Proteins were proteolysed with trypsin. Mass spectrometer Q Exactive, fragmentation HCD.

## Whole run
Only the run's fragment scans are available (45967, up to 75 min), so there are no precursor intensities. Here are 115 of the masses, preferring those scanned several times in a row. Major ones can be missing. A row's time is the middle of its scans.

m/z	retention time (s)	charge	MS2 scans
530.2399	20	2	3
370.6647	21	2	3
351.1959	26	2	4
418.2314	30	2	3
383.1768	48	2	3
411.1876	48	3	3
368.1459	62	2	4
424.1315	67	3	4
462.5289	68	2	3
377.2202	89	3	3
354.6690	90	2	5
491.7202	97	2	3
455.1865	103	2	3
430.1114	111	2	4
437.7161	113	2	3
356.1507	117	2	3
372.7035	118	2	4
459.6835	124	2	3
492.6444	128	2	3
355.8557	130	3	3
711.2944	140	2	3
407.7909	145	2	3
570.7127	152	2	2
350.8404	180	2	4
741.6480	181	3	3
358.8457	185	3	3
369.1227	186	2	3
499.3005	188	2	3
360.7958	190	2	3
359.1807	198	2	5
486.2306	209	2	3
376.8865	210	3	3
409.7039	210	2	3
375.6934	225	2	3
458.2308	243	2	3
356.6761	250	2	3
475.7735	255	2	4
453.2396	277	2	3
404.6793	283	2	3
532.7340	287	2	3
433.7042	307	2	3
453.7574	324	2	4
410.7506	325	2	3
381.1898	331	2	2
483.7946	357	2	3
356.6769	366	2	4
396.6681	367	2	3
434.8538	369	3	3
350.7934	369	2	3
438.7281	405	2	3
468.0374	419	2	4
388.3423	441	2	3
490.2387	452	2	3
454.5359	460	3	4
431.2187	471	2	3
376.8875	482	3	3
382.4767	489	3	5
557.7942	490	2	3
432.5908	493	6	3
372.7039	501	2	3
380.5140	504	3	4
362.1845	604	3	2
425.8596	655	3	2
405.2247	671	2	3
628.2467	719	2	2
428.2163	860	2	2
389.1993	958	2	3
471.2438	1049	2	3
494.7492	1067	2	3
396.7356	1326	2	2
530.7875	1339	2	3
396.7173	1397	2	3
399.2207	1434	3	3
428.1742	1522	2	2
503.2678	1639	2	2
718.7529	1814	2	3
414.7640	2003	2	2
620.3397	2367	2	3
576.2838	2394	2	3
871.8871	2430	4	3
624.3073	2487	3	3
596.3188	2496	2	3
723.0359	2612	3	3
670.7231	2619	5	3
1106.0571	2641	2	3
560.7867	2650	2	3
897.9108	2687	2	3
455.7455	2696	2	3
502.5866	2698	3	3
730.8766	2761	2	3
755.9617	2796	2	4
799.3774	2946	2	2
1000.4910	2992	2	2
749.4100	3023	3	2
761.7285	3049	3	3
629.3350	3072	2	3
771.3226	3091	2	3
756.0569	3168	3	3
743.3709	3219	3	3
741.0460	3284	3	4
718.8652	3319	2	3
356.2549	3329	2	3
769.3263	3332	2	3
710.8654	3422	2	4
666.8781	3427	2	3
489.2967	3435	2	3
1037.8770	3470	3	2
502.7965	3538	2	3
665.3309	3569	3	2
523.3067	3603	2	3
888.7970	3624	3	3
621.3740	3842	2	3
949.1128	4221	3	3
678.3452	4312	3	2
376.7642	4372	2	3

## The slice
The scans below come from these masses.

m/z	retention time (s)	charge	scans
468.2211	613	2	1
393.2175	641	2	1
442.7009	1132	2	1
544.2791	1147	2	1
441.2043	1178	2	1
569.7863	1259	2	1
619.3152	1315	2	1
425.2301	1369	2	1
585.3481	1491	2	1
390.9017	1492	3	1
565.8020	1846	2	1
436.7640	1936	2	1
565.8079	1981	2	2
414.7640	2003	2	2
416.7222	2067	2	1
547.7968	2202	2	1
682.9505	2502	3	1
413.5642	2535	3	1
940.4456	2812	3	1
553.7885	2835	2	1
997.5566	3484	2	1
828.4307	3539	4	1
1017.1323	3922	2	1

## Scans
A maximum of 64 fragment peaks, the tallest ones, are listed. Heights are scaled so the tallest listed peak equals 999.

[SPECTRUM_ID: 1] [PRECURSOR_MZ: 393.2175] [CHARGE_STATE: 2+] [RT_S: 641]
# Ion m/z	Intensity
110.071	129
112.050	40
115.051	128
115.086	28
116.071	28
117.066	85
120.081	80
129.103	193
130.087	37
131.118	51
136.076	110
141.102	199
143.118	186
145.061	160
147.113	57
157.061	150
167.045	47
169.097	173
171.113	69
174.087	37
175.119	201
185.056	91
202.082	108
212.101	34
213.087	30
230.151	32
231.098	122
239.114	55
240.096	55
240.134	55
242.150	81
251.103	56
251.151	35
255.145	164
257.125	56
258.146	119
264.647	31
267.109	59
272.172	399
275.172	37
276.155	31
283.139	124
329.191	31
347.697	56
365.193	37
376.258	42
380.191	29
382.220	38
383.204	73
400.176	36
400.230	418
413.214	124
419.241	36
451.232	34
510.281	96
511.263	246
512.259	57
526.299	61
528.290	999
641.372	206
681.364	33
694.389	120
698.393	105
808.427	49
Peaks accounted for: 175.119 -> y1, 272.172 -> y2, 400.230 -> y3, 528.290 -> y4, 264.647 -> y4^2, 641.372 -> y5, 698.393 -> y6, 145.061 -> b2, 258.146 -> b3, 255.145 -> y2-NH3, 382.220 -> y3-H2O, 383.204 -> y3-NH3, 510.281 -> y4-H2O, 511.263 -> y4-NH3, 681.364 -> y6-NH3, 240.134 -> b3-H2O, 117.066 -> a2, 230.151 -> a3, 143.118 -> int GL-CO, 171.113 -> int GL, 242.150 -> int LQ, 257.125 -> int QQ
Match: SGLQQPR (confidence 0.99)

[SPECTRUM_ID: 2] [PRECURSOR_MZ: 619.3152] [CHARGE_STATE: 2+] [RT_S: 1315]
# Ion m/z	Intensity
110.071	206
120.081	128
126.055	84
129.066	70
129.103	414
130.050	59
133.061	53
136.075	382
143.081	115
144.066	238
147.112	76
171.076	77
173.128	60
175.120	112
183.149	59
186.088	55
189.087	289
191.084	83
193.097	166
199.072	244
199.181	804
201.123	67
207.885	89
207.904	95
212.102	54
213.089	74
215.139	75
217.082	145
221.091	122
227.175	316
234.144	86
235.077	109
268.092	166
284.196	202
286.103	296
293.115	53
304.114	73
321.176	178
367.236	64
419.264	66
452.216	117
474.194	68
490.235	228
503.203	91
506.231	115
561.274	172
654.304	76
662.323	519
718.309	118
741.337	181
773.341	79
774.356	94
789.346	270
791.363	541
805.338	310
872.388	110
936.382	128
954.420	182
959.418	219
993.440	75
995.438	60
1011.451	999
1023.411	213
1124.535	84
Peaks accounted for: 175.120 -> y1, 490.235 -> y4, 561.274 -> y5, 662.323 -> y6, 791.363 -> y7, 954.420 -> y8, 1011.451 -> y9, 506.231 -> y9^2, 1124.535 -> y10, 227.175 -> b2, 284.196 -> b3, 773.341 -> y7-H2O, 993.440 -> y9-H2O, 199.181 -> a2, 193.097 -> int GY-CO, 221.091 -> int GY, 293.115 -> int YE, 136.075 -> Y immonium
Match: LLGYETASNNR (confidence 0.99)

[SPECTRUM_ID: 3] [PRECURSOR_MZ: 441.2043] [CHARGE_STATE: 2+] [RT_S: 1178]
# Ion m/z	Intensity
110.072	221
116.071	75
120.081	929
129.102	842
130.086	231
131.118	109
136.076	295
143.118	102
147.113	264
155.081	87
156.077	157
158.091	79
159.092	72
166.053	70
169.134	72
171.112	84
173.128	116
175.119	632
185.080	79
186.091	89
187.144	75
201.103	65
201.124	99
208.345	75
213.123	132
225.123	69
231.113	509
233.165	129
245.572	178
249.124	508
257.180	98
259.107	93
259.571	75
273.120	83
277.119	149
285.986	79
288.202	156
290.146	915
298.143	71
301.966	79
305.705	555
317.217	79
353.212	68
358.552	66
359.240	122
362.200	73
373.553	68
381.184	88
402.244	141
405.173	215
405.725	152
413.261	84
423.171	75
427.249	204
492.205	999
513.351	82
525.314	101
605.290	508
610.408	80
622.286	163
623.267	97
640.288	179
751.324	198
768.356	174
Peaks accounted for: 175.119 -> y1, 290.146 -> y2, 405.173 -> y3, 492.205 -> y4, 605.290 -> y5, 277.119 -> b2, 158.091 -> y1-NH3, 273.120 -> y2-NH3, 259.107 -> b2-H2O, 249.124 -> a2, 120.081 -> F immonium
Match: EFLSDDR (confidence 0.95)

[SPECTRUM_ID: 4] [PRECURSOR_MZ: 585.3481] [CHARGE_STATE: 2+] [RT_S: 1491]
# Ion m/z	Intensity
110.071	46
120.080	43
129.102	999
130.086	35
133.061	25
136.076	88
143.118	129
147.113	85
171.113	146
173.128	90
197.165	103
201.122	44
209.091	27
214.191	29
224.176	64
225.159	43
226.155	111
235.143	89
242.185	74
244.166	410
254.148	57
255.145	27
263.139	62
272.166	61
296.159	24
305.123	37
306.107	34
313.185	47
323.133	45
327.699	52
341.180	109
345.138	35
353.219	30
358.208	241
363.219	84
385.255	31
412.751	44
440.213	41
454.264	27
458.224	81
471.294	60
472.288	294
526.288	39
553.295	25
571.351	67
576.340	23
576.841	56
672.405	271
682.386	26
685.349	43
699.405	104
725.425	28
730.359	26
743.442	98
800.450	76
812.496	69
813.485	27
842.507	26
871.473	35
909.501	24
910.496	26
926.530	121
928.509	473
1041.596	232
Peaks accounted for: 147.113 -> y1, 244.166 -> y2, 358.208 -> y3, 800.450 -> y7, 928.509 -> y9, 1041.596 -> y10, 242.185 -> b2, 471.294 -> b5, 699.405 -> b7, 812.496 -> b8, 926.530 -> b9, 129.102 -> y1-H2O, 130.086 -> y1-NH3, 226.155 -> y2-H2O, 341.180 -> y3-NH3, 910.496 -> y9-H2O, 224.176 -> b2-H2O, 225.159 -> b2-NH3, 353.219 -> b4-NH3, 454.264 -> b5-NH3, 909.501 -> b9-NH3, 214.191 -> a2, 576.340 -> precursor-H2O^2, 576.841 -> precursor-NH3^2, 143.118 -> int LG-CO, 171.113 -> int LG, 345.138 -> int GATD
Match: KLGATDLINPK (confidence 0.99)

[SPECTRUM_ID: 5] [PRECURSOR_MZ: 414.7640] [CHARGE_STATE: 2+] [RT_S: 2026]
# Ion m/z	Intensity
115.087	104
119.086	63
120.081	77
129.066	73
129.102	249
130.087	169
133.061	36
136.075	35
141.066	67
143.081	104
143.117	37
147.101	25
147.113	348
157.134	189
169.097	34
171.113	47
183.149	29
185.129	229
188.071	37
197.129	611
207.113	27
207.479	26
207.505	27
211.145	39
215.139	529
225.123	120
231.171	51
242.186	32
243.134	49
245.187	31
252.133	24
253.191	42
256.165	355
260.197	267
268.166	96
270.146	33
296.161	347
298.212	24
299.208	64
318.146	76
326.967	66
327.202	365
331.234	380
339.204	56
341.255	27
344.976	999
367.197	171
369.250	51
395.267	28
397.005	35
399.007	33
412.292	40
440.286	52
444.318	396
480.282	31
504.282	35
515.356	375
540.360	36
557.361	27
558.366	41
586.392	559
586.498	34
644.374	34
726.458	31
Peaks accounted for: 147.113 -> y1, 260.197 -> y2, 331.234 -> y3, 444.318 -> y4, 515.356 -> y5, 586.392 -> y6, 243.134 -> b2, 129.102 -> y1-H2O, 130.087 -> y1-NH3, 242.186 -> y2-H2O, 225.123 -> b2-H2O, 296.161 -> b3-H2O, 367.197 -> b4-H2O, 480.282 -> b5-H2O, 215.139 -> a2, 115.087 -> int AA-CO, 143.081 -> int AA, 157.134 -> int LA-CO, 185.129 -> int LA, 256.165 -> int LAA, 298.212 -> int LAI, 327.202 -> int AALA, 369.250 -> int LAAL
Match: ELAALAIK (confidence 0.95)

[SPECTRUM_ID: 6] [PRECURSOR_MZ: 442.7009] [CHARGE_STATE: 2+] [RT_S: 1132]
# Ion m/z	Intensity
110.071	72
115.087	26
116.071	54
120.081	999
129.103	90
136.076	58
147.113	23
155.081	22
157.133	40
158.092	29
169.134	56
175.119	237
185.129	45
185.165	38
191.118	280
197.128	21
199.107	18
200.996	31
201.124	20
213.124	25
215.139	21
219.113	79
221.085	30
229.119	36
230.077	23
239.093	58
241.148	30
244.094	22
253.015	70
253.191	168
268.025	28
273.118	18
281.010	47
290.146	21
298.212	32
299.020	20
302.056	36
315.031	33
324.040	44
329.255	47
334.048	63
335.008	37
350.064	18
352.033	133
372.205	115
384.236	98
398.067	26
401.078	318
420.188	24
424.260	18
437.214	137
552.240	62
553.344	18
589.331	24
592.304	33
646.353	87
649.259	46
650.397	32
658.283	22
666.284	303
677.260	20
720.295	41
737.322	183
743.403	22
Peaks accounted for: 175.119 -> y1, 290.146 -> y2, 437.214 -> y3, 552.240 -> y4, 666.284 -> y5, 737.322 -> y6, 219.113 -> b2, 158.092 -> y1-NH3, 273.118 -> y2-NH3, 420.188 -> y3-NH3, 649.259 -> y5-NH3, 720.295 -> y6-NH3, 191.118 -> a2, 230.077 -> int ND, 120.081 -> F immonium
Match: FANDFDR (confidence 0.99)

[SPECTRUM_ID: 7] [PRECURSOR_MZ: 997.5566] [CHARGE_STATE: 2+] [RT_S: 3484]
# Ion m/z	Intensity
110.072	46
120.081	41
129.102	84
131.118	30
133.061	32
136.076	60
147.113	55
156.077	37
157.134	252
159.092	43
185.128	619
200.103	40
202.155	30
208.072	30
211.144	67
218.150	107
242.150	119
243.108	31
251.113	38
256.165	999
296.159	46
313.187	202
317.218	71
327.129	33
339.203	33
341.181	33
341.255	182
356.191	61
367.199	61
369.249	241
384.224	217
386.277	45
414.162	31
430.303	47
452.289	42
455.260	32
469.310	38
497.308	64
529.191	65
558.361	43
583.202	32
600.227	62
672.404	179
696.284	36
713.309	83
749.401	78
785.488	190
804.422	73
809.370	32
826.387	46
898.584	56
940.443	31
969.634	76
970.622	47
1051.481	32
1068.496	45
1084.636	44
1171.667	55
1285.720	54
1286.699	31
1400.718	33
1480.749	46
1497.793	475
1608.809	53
Peaks accounted for: 147.113 -> y1, 218.150 -> y2, 317.218 -> y3, 430.303 -> y4, 558.361 -> y5, 672.404 -> y6, 785.488 -> y7, 1084.636 -> y10, 1171.667 -> y11, 1285.720 -> y12, 1497.793 -> y14, 749.401 -> y14^2, 185.128 -> b2, 256.165 -> b3, 369.249 -> b4, 497.308 -> b5, 129.102 -> y1-H2O, 1608.809 -> y15-NH3, 804.422 -> y15-H2O^2, 157.134 -> a2, 341.255 -> a4, 469.310 -> a5, 242.150 -> int LQ, 243.108 -> int NQ, 313.187 -> int ALQ, 327.129 -> int PDN, 339.203 -> int LQP, 356.191 -> int INQ, 414.162 -> int PDNS, 455.260 -> int NQLV, 529.191 -> int PDNSD, 600.227 -> int PDNSDA
Match: ALALQPDNSDAIINQLVAK (confidence 0.99)

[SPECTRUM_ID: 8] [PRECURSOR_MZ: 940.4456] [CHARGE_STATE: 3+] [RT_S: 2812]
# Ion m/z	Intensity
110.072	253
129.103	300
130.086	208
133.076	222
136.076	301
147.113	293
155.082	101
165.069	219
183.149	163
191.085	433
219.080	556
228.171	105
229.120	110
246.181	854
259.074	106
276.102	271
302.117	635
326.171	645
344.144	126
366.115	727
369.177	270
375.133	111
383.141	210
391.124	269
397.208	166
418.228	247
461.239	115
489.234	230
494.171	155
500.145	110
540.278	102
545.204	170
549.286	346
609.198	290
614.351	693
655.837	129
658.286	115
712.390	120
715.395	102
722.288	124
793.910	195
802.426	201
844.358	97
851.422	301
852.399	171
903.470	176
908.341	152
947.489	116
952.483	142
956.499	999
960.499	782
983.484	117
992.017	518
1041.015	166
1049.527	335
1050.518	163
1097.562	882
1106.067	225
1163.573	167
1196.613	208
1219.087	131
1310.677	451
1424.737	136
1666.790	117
Peaks accounted for: 147.113 -> y1, 246.181 -> y2, 418.228 -> y4, 614.351 -> y6, 715.395 -> y7, 802.426 -> y8, 903.470 -> y9, 960.499 -> y10, 1097.562 -> y11, 549.286 -> y11^2, 1196.613 -> y12, 1310.677 -> y13, 655.837 -> y13^2, 712.390 -> y14^2, 793.910 -> y15^2, 851.422 -> y16^2, 956.499 -> y18^2, 992.017 -> y19^2, 1049.527 -> y20^2, 1106.067 -> y21^2, 1163.573 -> y22^2, 219.080 -> b2, 366.115 -> b3, 494.171 -> b4, 609.198 -> b5, 722.288 -> b6, 908.341 -> b8, 129.103 -> y1-H2O, 130.086 -> y1-NH3, 228.171 -> y2-H2O, 540.278 -> y11-H2O^2, 947.489 -> y18-H2O^2, 983.484 -> y19-NH3^2, 1041.015 -> y20-NH3^2, 1219.087 -> y23-NH3^2, 155.082 -> b2-CH4SO, 302.117 -> b3-CH4SO, 545.204 -> b5-CH4SO, 658.286 -> b6-CH4SO, 191.085 -> a2, 229.120 -> int DL, 276.102 -> int M[Oxidation]Q, 326.171 -> int PID, 344.144 -> int DLD, 369.177 -> int PVGD, 397.208 -> int LDAP, 489.234 -> int PIDY, 110.072 -> H immonium, 136.076 -> Y immonium
Match: M[Oxidation]AM[Oxidation]QDLDAPIDYINVHGTSTPVGDVK (confidence 0.99)

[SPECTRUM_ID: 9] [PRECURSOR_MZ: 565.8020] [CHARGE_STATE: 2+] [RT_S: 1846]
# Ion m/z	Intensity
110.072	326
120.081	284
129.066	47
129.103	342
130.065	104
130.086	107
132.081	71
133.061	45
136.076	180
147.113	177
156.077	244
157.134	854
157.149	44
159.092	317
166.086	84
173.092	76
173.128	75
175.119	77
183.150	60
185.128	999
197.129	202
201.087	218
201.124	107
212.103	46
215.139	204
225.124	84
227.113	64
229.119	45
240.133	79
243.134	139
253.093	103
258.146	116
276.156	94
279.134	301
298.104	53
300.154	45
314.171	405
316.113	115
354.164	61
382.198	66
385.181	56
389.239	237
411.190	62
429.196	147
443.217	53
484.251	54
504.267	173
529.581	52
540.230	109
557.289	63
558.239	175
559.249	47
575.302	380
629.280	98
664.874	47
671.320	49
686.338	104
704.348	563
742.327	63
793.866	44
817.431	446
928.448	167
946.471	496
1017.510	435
Peaks accounted for: 147.113 -> y1, 276.156 -> y2, 389.239 -> y3, 504.267 -> y4, 575.302 -> y5, 704.348 -> y6, 817.431 -> y7, 946.471 -> y8, 1017.510 -> y9, 185.128 -> b2, 314.171 -> b3, 129.103 -> y1-H2O, 130.086 -> y1-NH3, 258.146 -> y2-H2O, 686.338 -> y6-H2O, 157.134 -> a2, 557.289 -> precursor-NH3^2, 173.092 -> int AE-CO, 201.087 -> int AE, 201.124 -> int DL-CO, 215.139 -> int EI-CO, 225.124 -> int EI-H2O, 229.119 -> int DL, 243.134 -> int EI, 298.104 -> int EAD-H2O, 300.154 -> int ADL, 316.113 -> int EAD, 429.196 -> int IEAD
Match: IAEIEADLEK (confidence 0.99)

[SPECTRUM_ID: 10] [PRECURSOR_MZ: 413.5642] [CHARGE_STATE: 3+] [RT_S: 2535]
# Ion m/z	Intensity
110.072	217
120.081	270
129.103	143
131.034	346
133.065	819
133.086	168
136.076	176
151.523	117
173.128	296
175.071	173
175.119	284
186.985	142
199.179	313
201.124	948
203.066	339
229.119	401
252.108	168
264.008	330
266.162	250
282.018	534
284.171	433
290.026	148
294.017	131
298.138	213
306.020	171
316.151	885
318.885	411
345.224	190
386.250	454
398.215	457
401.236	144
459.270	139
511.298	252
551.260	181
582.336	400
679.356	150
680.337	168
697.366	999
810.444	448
Peaks accounted for: 284.171 -> y2, 398.215 -> y3, 511.298 -> y4, 582.336 -> y5, 697.366 -> y6, 810.444 -> y7, 201.124 -> b2, 316.151 -> b3, 129.103 -> y1-H2O, 266.162 -> y2-H2O, 679.356 -> y6-H2O, 680.337 -> y6-NH3, 298.138 -> b3-H2O, 173.128 -> a2, 175.071 -> int SD-CO, 203.066 -> int SD, 229.119 -> int DL, 252.108 -> int NH, 110.072 -> H immonium
Match: LSDLLDALNHK (confidence 0.99)

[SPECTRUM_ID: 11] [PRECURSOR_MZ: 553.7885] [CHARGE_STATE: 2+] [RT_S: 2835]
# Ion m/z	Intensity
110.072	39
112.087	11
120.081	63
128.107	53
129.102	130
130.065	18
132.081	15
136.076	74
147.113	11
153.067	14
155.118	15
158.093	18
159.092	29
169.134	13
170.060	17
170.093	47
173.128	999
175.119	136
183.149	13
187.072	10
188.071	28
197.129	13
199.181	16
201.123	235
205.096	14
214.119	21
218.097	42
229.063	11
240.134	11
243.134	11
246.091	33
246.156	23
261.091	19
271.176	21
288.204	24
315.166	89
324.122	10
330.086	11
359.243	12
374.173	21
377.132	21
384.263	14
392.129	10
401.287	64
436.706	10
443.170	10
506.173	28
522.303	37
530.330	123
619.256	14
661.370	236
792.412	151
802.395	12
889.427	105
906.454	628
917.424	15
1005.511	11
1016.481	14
Peaks accounted for: 175.119 -> y1, 288.204 -> y2, 401.287 -> y3, 530.330 -> y4, 661.370 -> y5, 792.412 -> y6, 906.454 -> y7, 201.123 -> b2, 315.166 -> b3, 158.093 -> y1-NH3, 271.176 -> y2-NH3, 384.263 -> y3-NH3, 889.427 -> y7-NH3, 173.128 -> a2, 214.119 -> int VN, 218.097 -> int NM-CO, 243.134 -> int EL, 246.091 -> int NM, 261.091 -> int ME, 374.173 -> int MEL, 377.132 -> int NMM, 392.129 -> int MME, 506.173 -> int NMME, 112.087 -> R-NH3 immonium
Match: TVNMMELIR (confidence 0.99)

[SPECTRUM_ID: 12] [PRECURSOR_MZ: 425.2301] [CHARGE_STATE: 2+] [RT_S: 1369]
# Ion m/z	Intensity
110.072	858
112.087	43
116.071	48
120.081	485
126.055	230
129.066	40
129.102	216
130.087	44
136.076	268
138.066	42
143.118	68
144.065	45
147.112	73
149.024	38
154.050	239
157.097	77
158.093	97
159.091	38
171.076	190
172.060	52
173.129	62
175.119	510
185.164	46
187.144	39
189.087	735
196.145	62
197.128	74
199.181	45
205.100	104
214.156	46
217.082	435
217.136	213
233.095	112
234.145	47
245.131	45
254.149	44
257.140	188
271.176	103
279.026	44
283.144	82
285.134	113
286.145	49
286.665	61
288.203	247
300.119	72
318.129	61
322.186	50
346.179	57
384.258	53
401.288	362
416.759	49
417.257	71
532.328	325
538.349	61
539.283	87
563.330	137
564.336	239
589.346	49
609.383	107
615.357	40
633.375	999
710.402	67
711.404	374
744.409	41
Peaks accounted for: 175.119 -> y1, 288.203 -> y2, 401.288 -> y3, 532.328 -> y4, 633.375 -> y5, 217.082 -> b2, 318.129 -> b3, 158.093 -> y1-NH3, 271.176 -> y2-NH3, 384.258 -> y3-NH3, 744.409 -> y6-H2O, 300.119 -> b3-H2O, 189.087 -> a2, 205.100 -> int TM-CO, 217.136 -> int MI-CO, 233.095 -> int TM, 245.131 -> int MI, 346.179 -> int TMI, 112.087 -> R-NH3 immonium
Match: SETMILR (confidence 0.98)

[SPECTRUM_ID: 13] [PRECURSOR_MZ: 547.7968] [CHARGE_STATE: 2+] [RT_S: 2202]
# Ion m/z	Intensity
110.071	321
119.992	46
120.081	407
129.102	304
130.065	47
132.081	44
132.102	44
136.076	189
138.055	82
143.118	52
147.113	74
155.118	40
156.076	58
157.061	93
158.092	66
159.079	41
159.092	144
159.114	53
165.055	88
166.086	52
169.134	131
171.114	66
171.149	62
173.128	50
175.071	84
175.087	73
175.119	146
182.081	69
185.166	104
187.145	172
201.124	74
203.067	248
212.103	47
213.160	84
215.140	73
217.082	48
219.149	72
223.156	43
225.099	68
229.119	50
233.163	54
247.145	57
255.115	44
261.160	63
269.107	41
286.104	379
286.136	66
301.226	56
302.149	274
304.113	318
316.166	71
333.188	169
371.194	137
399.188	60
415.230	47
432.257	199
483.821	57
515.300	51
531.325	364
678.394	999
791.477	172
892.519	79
Peaks accounted for: 175.119 -> y1, 333.188 -> y3, 432.257 -> y4, 531.325 -> y5, 678.394 -> y6, 791.477 -> y7, 892.519 -> y8, 203.067 -> b2, 304.113 -> b3, 158.092 -> y1-NH3, 316.166 -> y3-NH3, 415.230 -> y4-NH3, 286.104 -> b3-H2O, 399.188 -> b4-H2O, 175.071 -> a2, 187.145 -> int TI-CO, 215.140 -> int TI, 217.082 -> int DT, 219.149 -> int FV-CO, 233.163 -> int IF-CO, 247.145 -> int FV, 261.160 -> int IF, 120.081 -> F immonium
Match: SDTIFVVGTR (confidence 0.99)

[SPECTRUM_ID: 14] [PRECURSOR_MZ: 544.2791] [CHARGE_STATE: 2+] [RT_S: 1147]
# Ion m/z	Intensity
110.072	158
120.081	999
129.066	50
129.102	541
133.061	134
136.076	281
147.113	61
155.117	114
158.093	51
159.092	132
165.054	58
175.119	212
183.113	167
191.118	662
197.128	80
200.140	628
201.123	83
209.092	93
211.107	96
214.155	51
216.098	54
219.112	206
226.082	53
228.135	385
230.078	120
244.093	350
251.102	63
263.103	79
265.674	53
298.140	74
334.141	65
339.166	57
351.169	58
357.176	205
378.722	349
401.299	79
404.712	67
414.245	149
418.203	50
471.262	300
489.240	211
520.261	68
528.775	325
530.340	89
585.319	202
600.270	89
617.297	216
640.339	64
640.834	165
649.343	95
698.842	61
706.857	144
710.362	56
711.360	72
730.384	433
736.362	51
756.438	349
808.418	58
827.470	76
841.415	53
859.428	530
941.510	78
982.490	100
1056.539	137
Peaks accounted for: 175.119 -> y1, 418.203 -> y3, 489.240 -> y4, 617.297 -> y5, 730.384 -> y6, 859.428 -> y7, 228.135 -> b2, 357.176 -> b3, 158.093 -> y1-NH3, 600.270 -> y5-NH3, 841.415 -> y7-H2O, 211.107 -> b2-NH3, 339.166 -> b3-H2O, 200.140 -> a2
Match: NLELQAQDR isolated at M+1 (confidence 0.90)

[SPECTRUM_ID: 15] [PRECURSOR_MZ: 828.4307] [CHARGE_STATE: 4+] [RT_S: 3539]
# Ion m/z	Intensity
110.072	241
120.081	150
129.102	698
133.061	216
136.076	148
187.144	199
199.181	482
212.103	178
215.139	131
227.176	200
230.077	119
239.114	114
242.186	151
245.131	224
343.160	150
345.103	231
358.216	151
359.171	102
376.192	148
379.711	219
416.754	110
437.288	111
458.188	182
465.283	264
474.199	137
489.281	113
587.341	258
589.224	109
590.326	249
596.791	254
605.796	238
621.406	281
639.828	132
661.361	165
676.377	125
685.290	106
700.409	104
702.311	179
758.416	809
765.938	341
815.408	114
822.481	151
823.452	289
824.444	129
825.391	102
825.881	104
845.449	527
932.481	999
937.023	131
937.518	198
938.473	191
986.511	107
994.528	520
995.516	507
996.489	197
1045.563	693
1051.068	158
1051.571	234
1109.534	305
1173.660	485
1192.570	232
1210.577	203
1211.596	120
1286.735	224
Peaks accounted for: -
Match: no peptide assigned

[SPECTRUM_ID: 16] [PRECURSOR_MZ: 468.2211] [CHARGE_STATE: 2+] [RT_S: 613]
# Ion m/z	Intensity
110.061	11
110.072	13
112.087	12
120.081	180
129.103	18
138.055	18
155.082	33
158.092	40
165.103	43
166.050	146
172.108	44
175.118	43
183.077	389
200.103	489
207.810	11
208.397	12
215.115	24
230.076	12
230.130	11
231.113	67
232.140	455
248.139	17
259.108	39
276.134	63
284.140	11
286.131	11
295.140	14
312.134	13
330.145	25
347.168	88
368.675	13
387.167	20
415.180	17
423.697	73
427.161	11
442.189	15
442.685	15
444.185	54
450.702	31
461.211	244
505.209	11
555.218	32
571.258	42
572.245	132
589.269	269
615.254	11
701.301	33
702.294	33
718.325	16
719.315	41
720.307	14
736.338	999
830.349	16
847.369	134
Peaks accounted for: 175.118 -> y1, 232.140 -> y2, 461.211 -> y4, 231.113 -> y4^2, 295.140 -> y5^2, 736.338 -> y6, 368.675 -> y6^2, 200.103 -> b2, 347.168 -> b3, 589.269 -> b5, 158.092 -> y1-NH3, 215.115 -> y2-NH3, 444.185 -> y4-NH3, 286.131 -> y5-H2O^2, 718.325 -> y6-H2O, 719.315 -> y6-NH3, 847.369 -> y7-NH3, 423.697 -> y7-H2O^2, 183.077 -> b2-NH3, 330.145 -> b3-NH3, 571.258 -> b5-H2O, 572.245 -> b5-NH3, 172.108 -> a2, 230.076 -> int ND, 248.139 -> int QF-CO, 276.134 -> int QF, 112.087 -> R-NH3 immonium, 120.081 -> F immonium
Match: AQFQNDGR (confidence 0.99)

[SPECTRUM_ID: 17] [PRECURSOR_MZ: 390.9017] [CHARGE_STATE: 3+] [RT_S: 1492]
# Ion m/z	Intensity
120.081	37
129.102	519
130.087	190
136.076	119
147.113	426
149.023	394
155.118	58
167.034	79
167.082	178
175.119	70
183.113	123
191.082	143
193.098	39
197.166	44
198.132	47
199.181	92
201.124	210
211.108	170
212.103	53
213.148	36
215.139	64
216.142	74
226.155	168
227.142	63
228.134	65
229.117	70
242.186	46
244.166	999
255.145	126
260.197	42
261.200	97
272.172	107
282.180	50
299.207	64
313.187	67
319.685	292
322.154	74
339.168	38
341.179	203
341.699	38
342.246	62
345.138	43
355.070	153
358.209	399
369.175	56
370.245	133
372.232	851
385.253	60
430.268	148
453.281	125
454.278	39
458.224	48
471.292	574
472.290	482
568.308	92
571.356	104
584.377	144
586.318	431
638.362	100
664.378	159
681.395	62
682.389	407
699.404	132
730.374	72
Peaks accounted for: 147.113 -> y1, 244.166 -> y2, 358.209 -> y3, 584.377 -> y5, 242.186 -> b2, 299.207 -> b3, 370.245 -> b4, 471.292 -> b5, 586.318 -> b6, 699.404 -> b7, 129.102 -> y1-H2O, 130.087 -> y1-NH3, 226.155 -> y2-H2O, 341.179 -> y3-NH3, 282.180 -> b3-NH3, 453.281 -> b5-H2O, 568.308 -> b6-H2O, 681.395 -> b7-H2O, 201.124 -> int DL-CO, 212.103 -> int NP, 228.134 -> int IN, 229.117 -> int DL, 345.138 -> int GATD
Match: KLGATDLINPK isolated at M+1 (confidence 0.99)

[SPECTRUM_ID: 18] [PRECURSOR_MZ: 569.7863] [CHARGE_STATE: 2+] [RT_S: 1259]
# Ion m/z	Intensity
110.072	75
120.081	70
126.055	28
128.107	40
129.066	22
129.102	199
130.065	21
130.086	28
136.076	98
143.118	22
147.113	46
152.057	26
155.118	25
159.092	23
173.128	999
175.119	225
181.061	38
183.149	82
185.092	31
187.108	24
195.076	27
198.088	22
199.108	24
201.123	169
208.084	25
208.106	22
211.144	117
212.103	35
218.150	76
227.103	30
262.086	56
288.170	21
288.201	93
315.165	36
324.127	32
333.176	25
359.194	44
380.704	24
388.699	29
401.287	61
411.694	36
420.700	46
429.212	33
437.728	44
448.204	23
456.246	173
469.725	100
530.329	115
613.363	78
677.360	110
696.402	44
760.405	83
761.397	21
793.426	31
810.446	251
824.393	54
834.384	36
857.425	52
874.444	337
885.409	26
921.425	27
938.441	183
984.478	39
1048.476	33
Relative to scan 11, this peptide measures about 32.00 Da heavier. Shared peaks include scan 11's b2, b3, y1, y2, y3 and y4. Shifted by that mass: scan 11's y6 to 824.393, y7 to 938.441.
Peaks accounted for: 175.119 -> y1, 288.201 -> y2, 401.287 -> y3, 530.329 -> y4, 677.360 -> y5, 824.393 -> y6, 938.441 -> y7, 469.725 -> y7^2, 201.123 -> b2, 315.165 -> b3, 613.363 -> y5-CH4SO, 760.405 -> y6-CH4SO, 874.444 -> y7-CH4SO, 921.425 -> y7-NH3, 437.728 -> y7-CH4SO^2, 173.128 -> a2, 262.086 -> int NM[Oxidation]
Match: TVNM[Oxidation]M[Oxidation]ELIR (confidence 0.99)

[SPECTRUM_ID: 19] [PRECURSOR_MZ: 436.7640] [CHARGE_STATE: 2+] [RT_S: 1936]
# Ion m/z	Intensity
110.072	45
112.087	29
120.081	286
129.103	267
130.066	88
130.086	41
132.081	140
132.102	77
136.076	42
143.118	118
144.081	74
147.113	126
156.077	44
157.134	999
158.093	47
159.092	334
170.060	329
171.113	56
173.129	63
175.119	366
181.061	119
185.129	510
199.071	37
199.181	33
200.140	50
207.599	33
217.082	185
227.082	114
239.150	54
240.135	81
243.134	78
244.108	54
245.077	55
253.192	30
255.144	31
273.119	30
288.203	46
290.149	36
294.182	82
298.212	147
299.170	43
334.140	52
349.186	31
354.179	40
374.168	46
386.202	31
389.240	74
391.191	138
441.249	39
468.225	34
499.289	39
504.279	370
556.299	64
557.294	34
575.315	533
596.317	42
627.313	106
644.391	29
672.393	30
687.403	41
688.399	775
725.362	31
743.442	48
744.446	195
Peaks accounted for: 175.119 -> y1, 290.149 -> y2, 391.191 -> y3, 504.279 -> y4, 575.315 -> y5, 688.399 -> y6, 185.129 -> b2, 298.212 -> b3, 158.093 -> y1-NH3, 273.119 -> y2-NH3, 374.168 -> y3-NH3, 157.134 -> a2, 199.071 -> int TD-H2O, 217.082 -> int TD, 112.087 -> R-NH3 immonium
Match: AILALTDR (confidence 0.99)

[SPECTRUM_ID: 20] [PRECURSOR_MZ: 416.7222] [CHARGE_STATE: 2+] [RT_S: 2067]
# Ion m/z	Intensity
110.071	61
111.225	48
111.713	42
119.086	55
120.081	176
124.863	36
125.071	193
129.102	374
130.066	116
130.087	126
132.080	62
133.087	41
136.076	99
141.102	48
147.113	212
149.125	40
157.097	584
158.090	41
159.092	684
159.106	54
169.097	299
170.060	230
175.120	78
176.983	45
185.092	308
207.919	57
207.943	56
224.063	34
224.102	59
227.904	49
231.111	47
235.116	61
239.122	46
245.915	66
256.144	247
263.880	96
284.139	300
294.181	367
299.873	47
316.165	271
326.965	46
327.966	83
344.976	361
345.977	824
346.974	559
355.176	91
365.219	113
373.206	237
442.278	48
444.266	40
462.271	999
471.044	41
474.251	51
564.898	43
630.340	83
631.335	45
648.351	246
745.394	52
Peaks accounted for: 147.113 -> y1, 294.181 -> y2, 365.219 -> y3, 462.271 -> y4, 648.351 -> y5, 373.206 -> y6^2, 185.092 -> b2, 129.102 -> y1-H2O, 130.087 -> y1-NH3, 316.165 -> y5-NH3^2, 157.097 -> a2, 141.102 -> int PA-CO, 169.097 -> int PA, 256.144 -> int PW-CO, 284.139 -> int PW, 355.176 -> int WPA, 120.081 -> F immonium, 159.092 -> W immonium
Match: SPWPAFK (confidence 0.99)

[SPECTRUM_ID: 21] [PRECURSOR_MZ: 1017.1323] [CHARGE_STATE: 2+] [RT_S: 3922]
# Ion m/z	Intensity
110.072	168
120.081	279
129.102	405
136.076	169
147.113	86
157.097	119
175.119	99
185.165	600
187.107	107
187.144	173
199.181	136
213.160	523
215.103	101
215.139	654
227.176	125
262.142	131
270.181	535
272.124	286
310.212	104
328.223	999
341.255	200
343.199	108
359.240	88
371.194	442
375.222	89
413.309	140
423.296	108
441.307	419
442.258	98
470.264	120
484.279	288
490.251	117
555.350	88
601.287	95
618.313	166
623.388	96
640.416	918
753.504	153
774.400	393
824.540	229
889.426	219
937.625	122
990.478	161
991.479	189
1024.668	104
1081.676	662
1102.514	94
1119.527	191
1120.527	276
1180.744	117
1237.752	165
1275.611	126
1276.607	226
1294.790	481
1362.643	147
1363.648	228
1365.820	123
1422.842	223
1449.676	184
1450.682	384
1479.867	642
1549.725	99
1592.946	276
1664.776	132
Peaks accounted for: 175.119 -> y1, 359.240 -> y3, 640.416 -> y6, 753.504 -> y7, 824.540 -> y8, 937.625 -> y9, 1081.676 -> y11, 1180.744 -> y12, 1237.752 -> y13, 1294.790 -> y14, 1365.820 -> y15, 1422.842 -> y16, 1479.867 -> y17, 1592.946 -> y18, 215.139 -> b2, 328.223 -> b3, 441.307 -> b4, 623.388 -> y6-NH3, 310.212 -> b3-H2O, 423.296 -> b4-H2O, 187.144 -> a2, 129.102 -> int GV-CO, 157.097 -> int GV, 199.181 -> int LL-CO, 227.176 -> int LL
Match: TLLIIGGAGGVGSLAIPLAALR (confidence 0.99)

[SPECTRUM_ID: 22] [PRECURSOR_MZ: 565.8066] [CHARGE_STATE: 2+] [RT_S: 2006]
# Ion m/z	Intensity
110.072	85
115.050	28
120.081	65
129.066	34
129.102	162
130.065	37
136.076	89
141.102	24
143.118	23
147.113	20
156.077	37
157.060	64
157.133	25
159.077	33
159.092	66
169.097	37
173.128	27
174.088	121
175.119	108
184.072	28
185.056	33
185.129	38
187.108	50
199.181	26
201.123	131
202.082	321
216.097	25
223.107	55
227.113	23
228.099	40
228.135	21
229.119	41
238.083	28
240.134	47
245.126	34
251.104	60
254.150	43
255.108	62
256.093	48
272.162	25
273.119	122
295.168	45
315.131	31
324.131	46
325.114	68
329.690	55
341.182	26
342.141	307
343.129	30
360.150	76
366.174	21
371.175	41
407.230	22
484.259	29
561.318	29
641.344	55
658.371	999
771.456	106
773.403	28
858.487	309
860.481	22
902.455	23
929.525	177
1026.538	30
Peaks accounted for: 175.119 -> y1, 561.318 -> y5, 658.371 -> y6, 329.690 -> y6^2, 771.456 -> y7, 858.487 -> y8, 929.525 -> y9, 202.082 -> b2, 273.119 -> b3, 360.150 -> b4, 641.344 -> y6-NH3, 184.072 -> b2-H2O, 185.056 -> b2-NH3, 255.108 -> b3-H2O, 256.093 -> b3-NH3, 342.141 -> b4-H2O, 174.088 -> a2, 245.126 -> a3, 141.102 -> int PA-CO, 159.077 -> int SA, 169.097 -> int PA, 173.128 -> int SI-CO, 201.123 -> int SI, 240.134 -> int PAA, 254.150 -> int ASI-H2O, 272.162 -> int ASI, 371.175 -> int PAAM, 484.259 -> int PAAML
Match: NSASIPAAMLR (confidence 0.99)

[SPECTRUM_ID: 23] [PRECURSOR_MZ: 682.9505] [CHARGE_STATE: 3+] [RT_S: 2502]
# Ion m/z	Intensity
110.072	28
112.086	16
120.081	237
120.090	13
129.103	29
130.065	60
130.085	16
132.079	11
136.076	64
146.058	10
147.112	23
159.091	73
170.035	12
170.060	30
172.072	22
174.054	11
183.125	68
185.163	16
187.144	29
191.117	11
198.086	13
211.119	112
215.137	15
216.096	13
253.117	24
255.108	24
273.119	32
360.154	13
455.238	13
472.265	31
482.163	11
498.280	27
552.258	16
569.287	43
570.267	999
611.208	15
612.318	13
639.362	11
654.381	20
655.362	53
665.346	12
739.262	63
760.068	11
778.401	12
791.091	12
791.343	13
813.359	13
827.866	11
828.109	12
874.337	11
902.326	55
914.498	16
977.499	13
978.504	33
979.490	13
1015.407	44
Peaks accounted for: -
Match: unidentified

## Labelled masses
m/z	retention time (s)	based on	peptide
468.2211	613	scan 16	AQFQNDGR
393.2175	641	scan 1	SGLQQPR
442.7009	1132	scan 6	FANDFDR
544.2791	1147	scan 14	NLELQAQDR isolated at M+1
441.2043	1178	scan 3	EFLSDDR
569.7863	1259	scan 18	TVNM[Oxidation]M[Oxidation]ELIR
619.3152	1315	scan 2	LLGYETASNNR
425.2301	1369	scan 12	SETMILR
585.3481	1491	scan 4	KLGATDLINPK
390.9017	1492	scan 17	KLGATDLINPK isolated at M+1
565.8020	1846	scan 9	IAEIEADLEK
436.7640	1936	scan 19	AILALTDR
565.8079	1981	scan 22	NSASIPAAMLR
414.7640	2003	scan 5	ELAALAIK
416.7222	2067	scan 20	SPWPAFK
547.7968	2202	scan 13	SDTIFVVGTR
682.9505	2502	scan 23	unknown
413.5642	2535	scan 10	LSDLLDALNHK
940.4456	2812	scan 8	M[Oxidation]AM[Oxidation]QDLDAPIDYINVHGTSTPVGDVK
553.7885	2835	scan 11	TVNMMELIR
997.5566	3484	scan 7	ALALQPDNSDAIINQLVAK
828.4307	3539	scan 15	unknown
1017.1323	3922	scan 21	TLLIIGGAGGVGSLAIPLAALR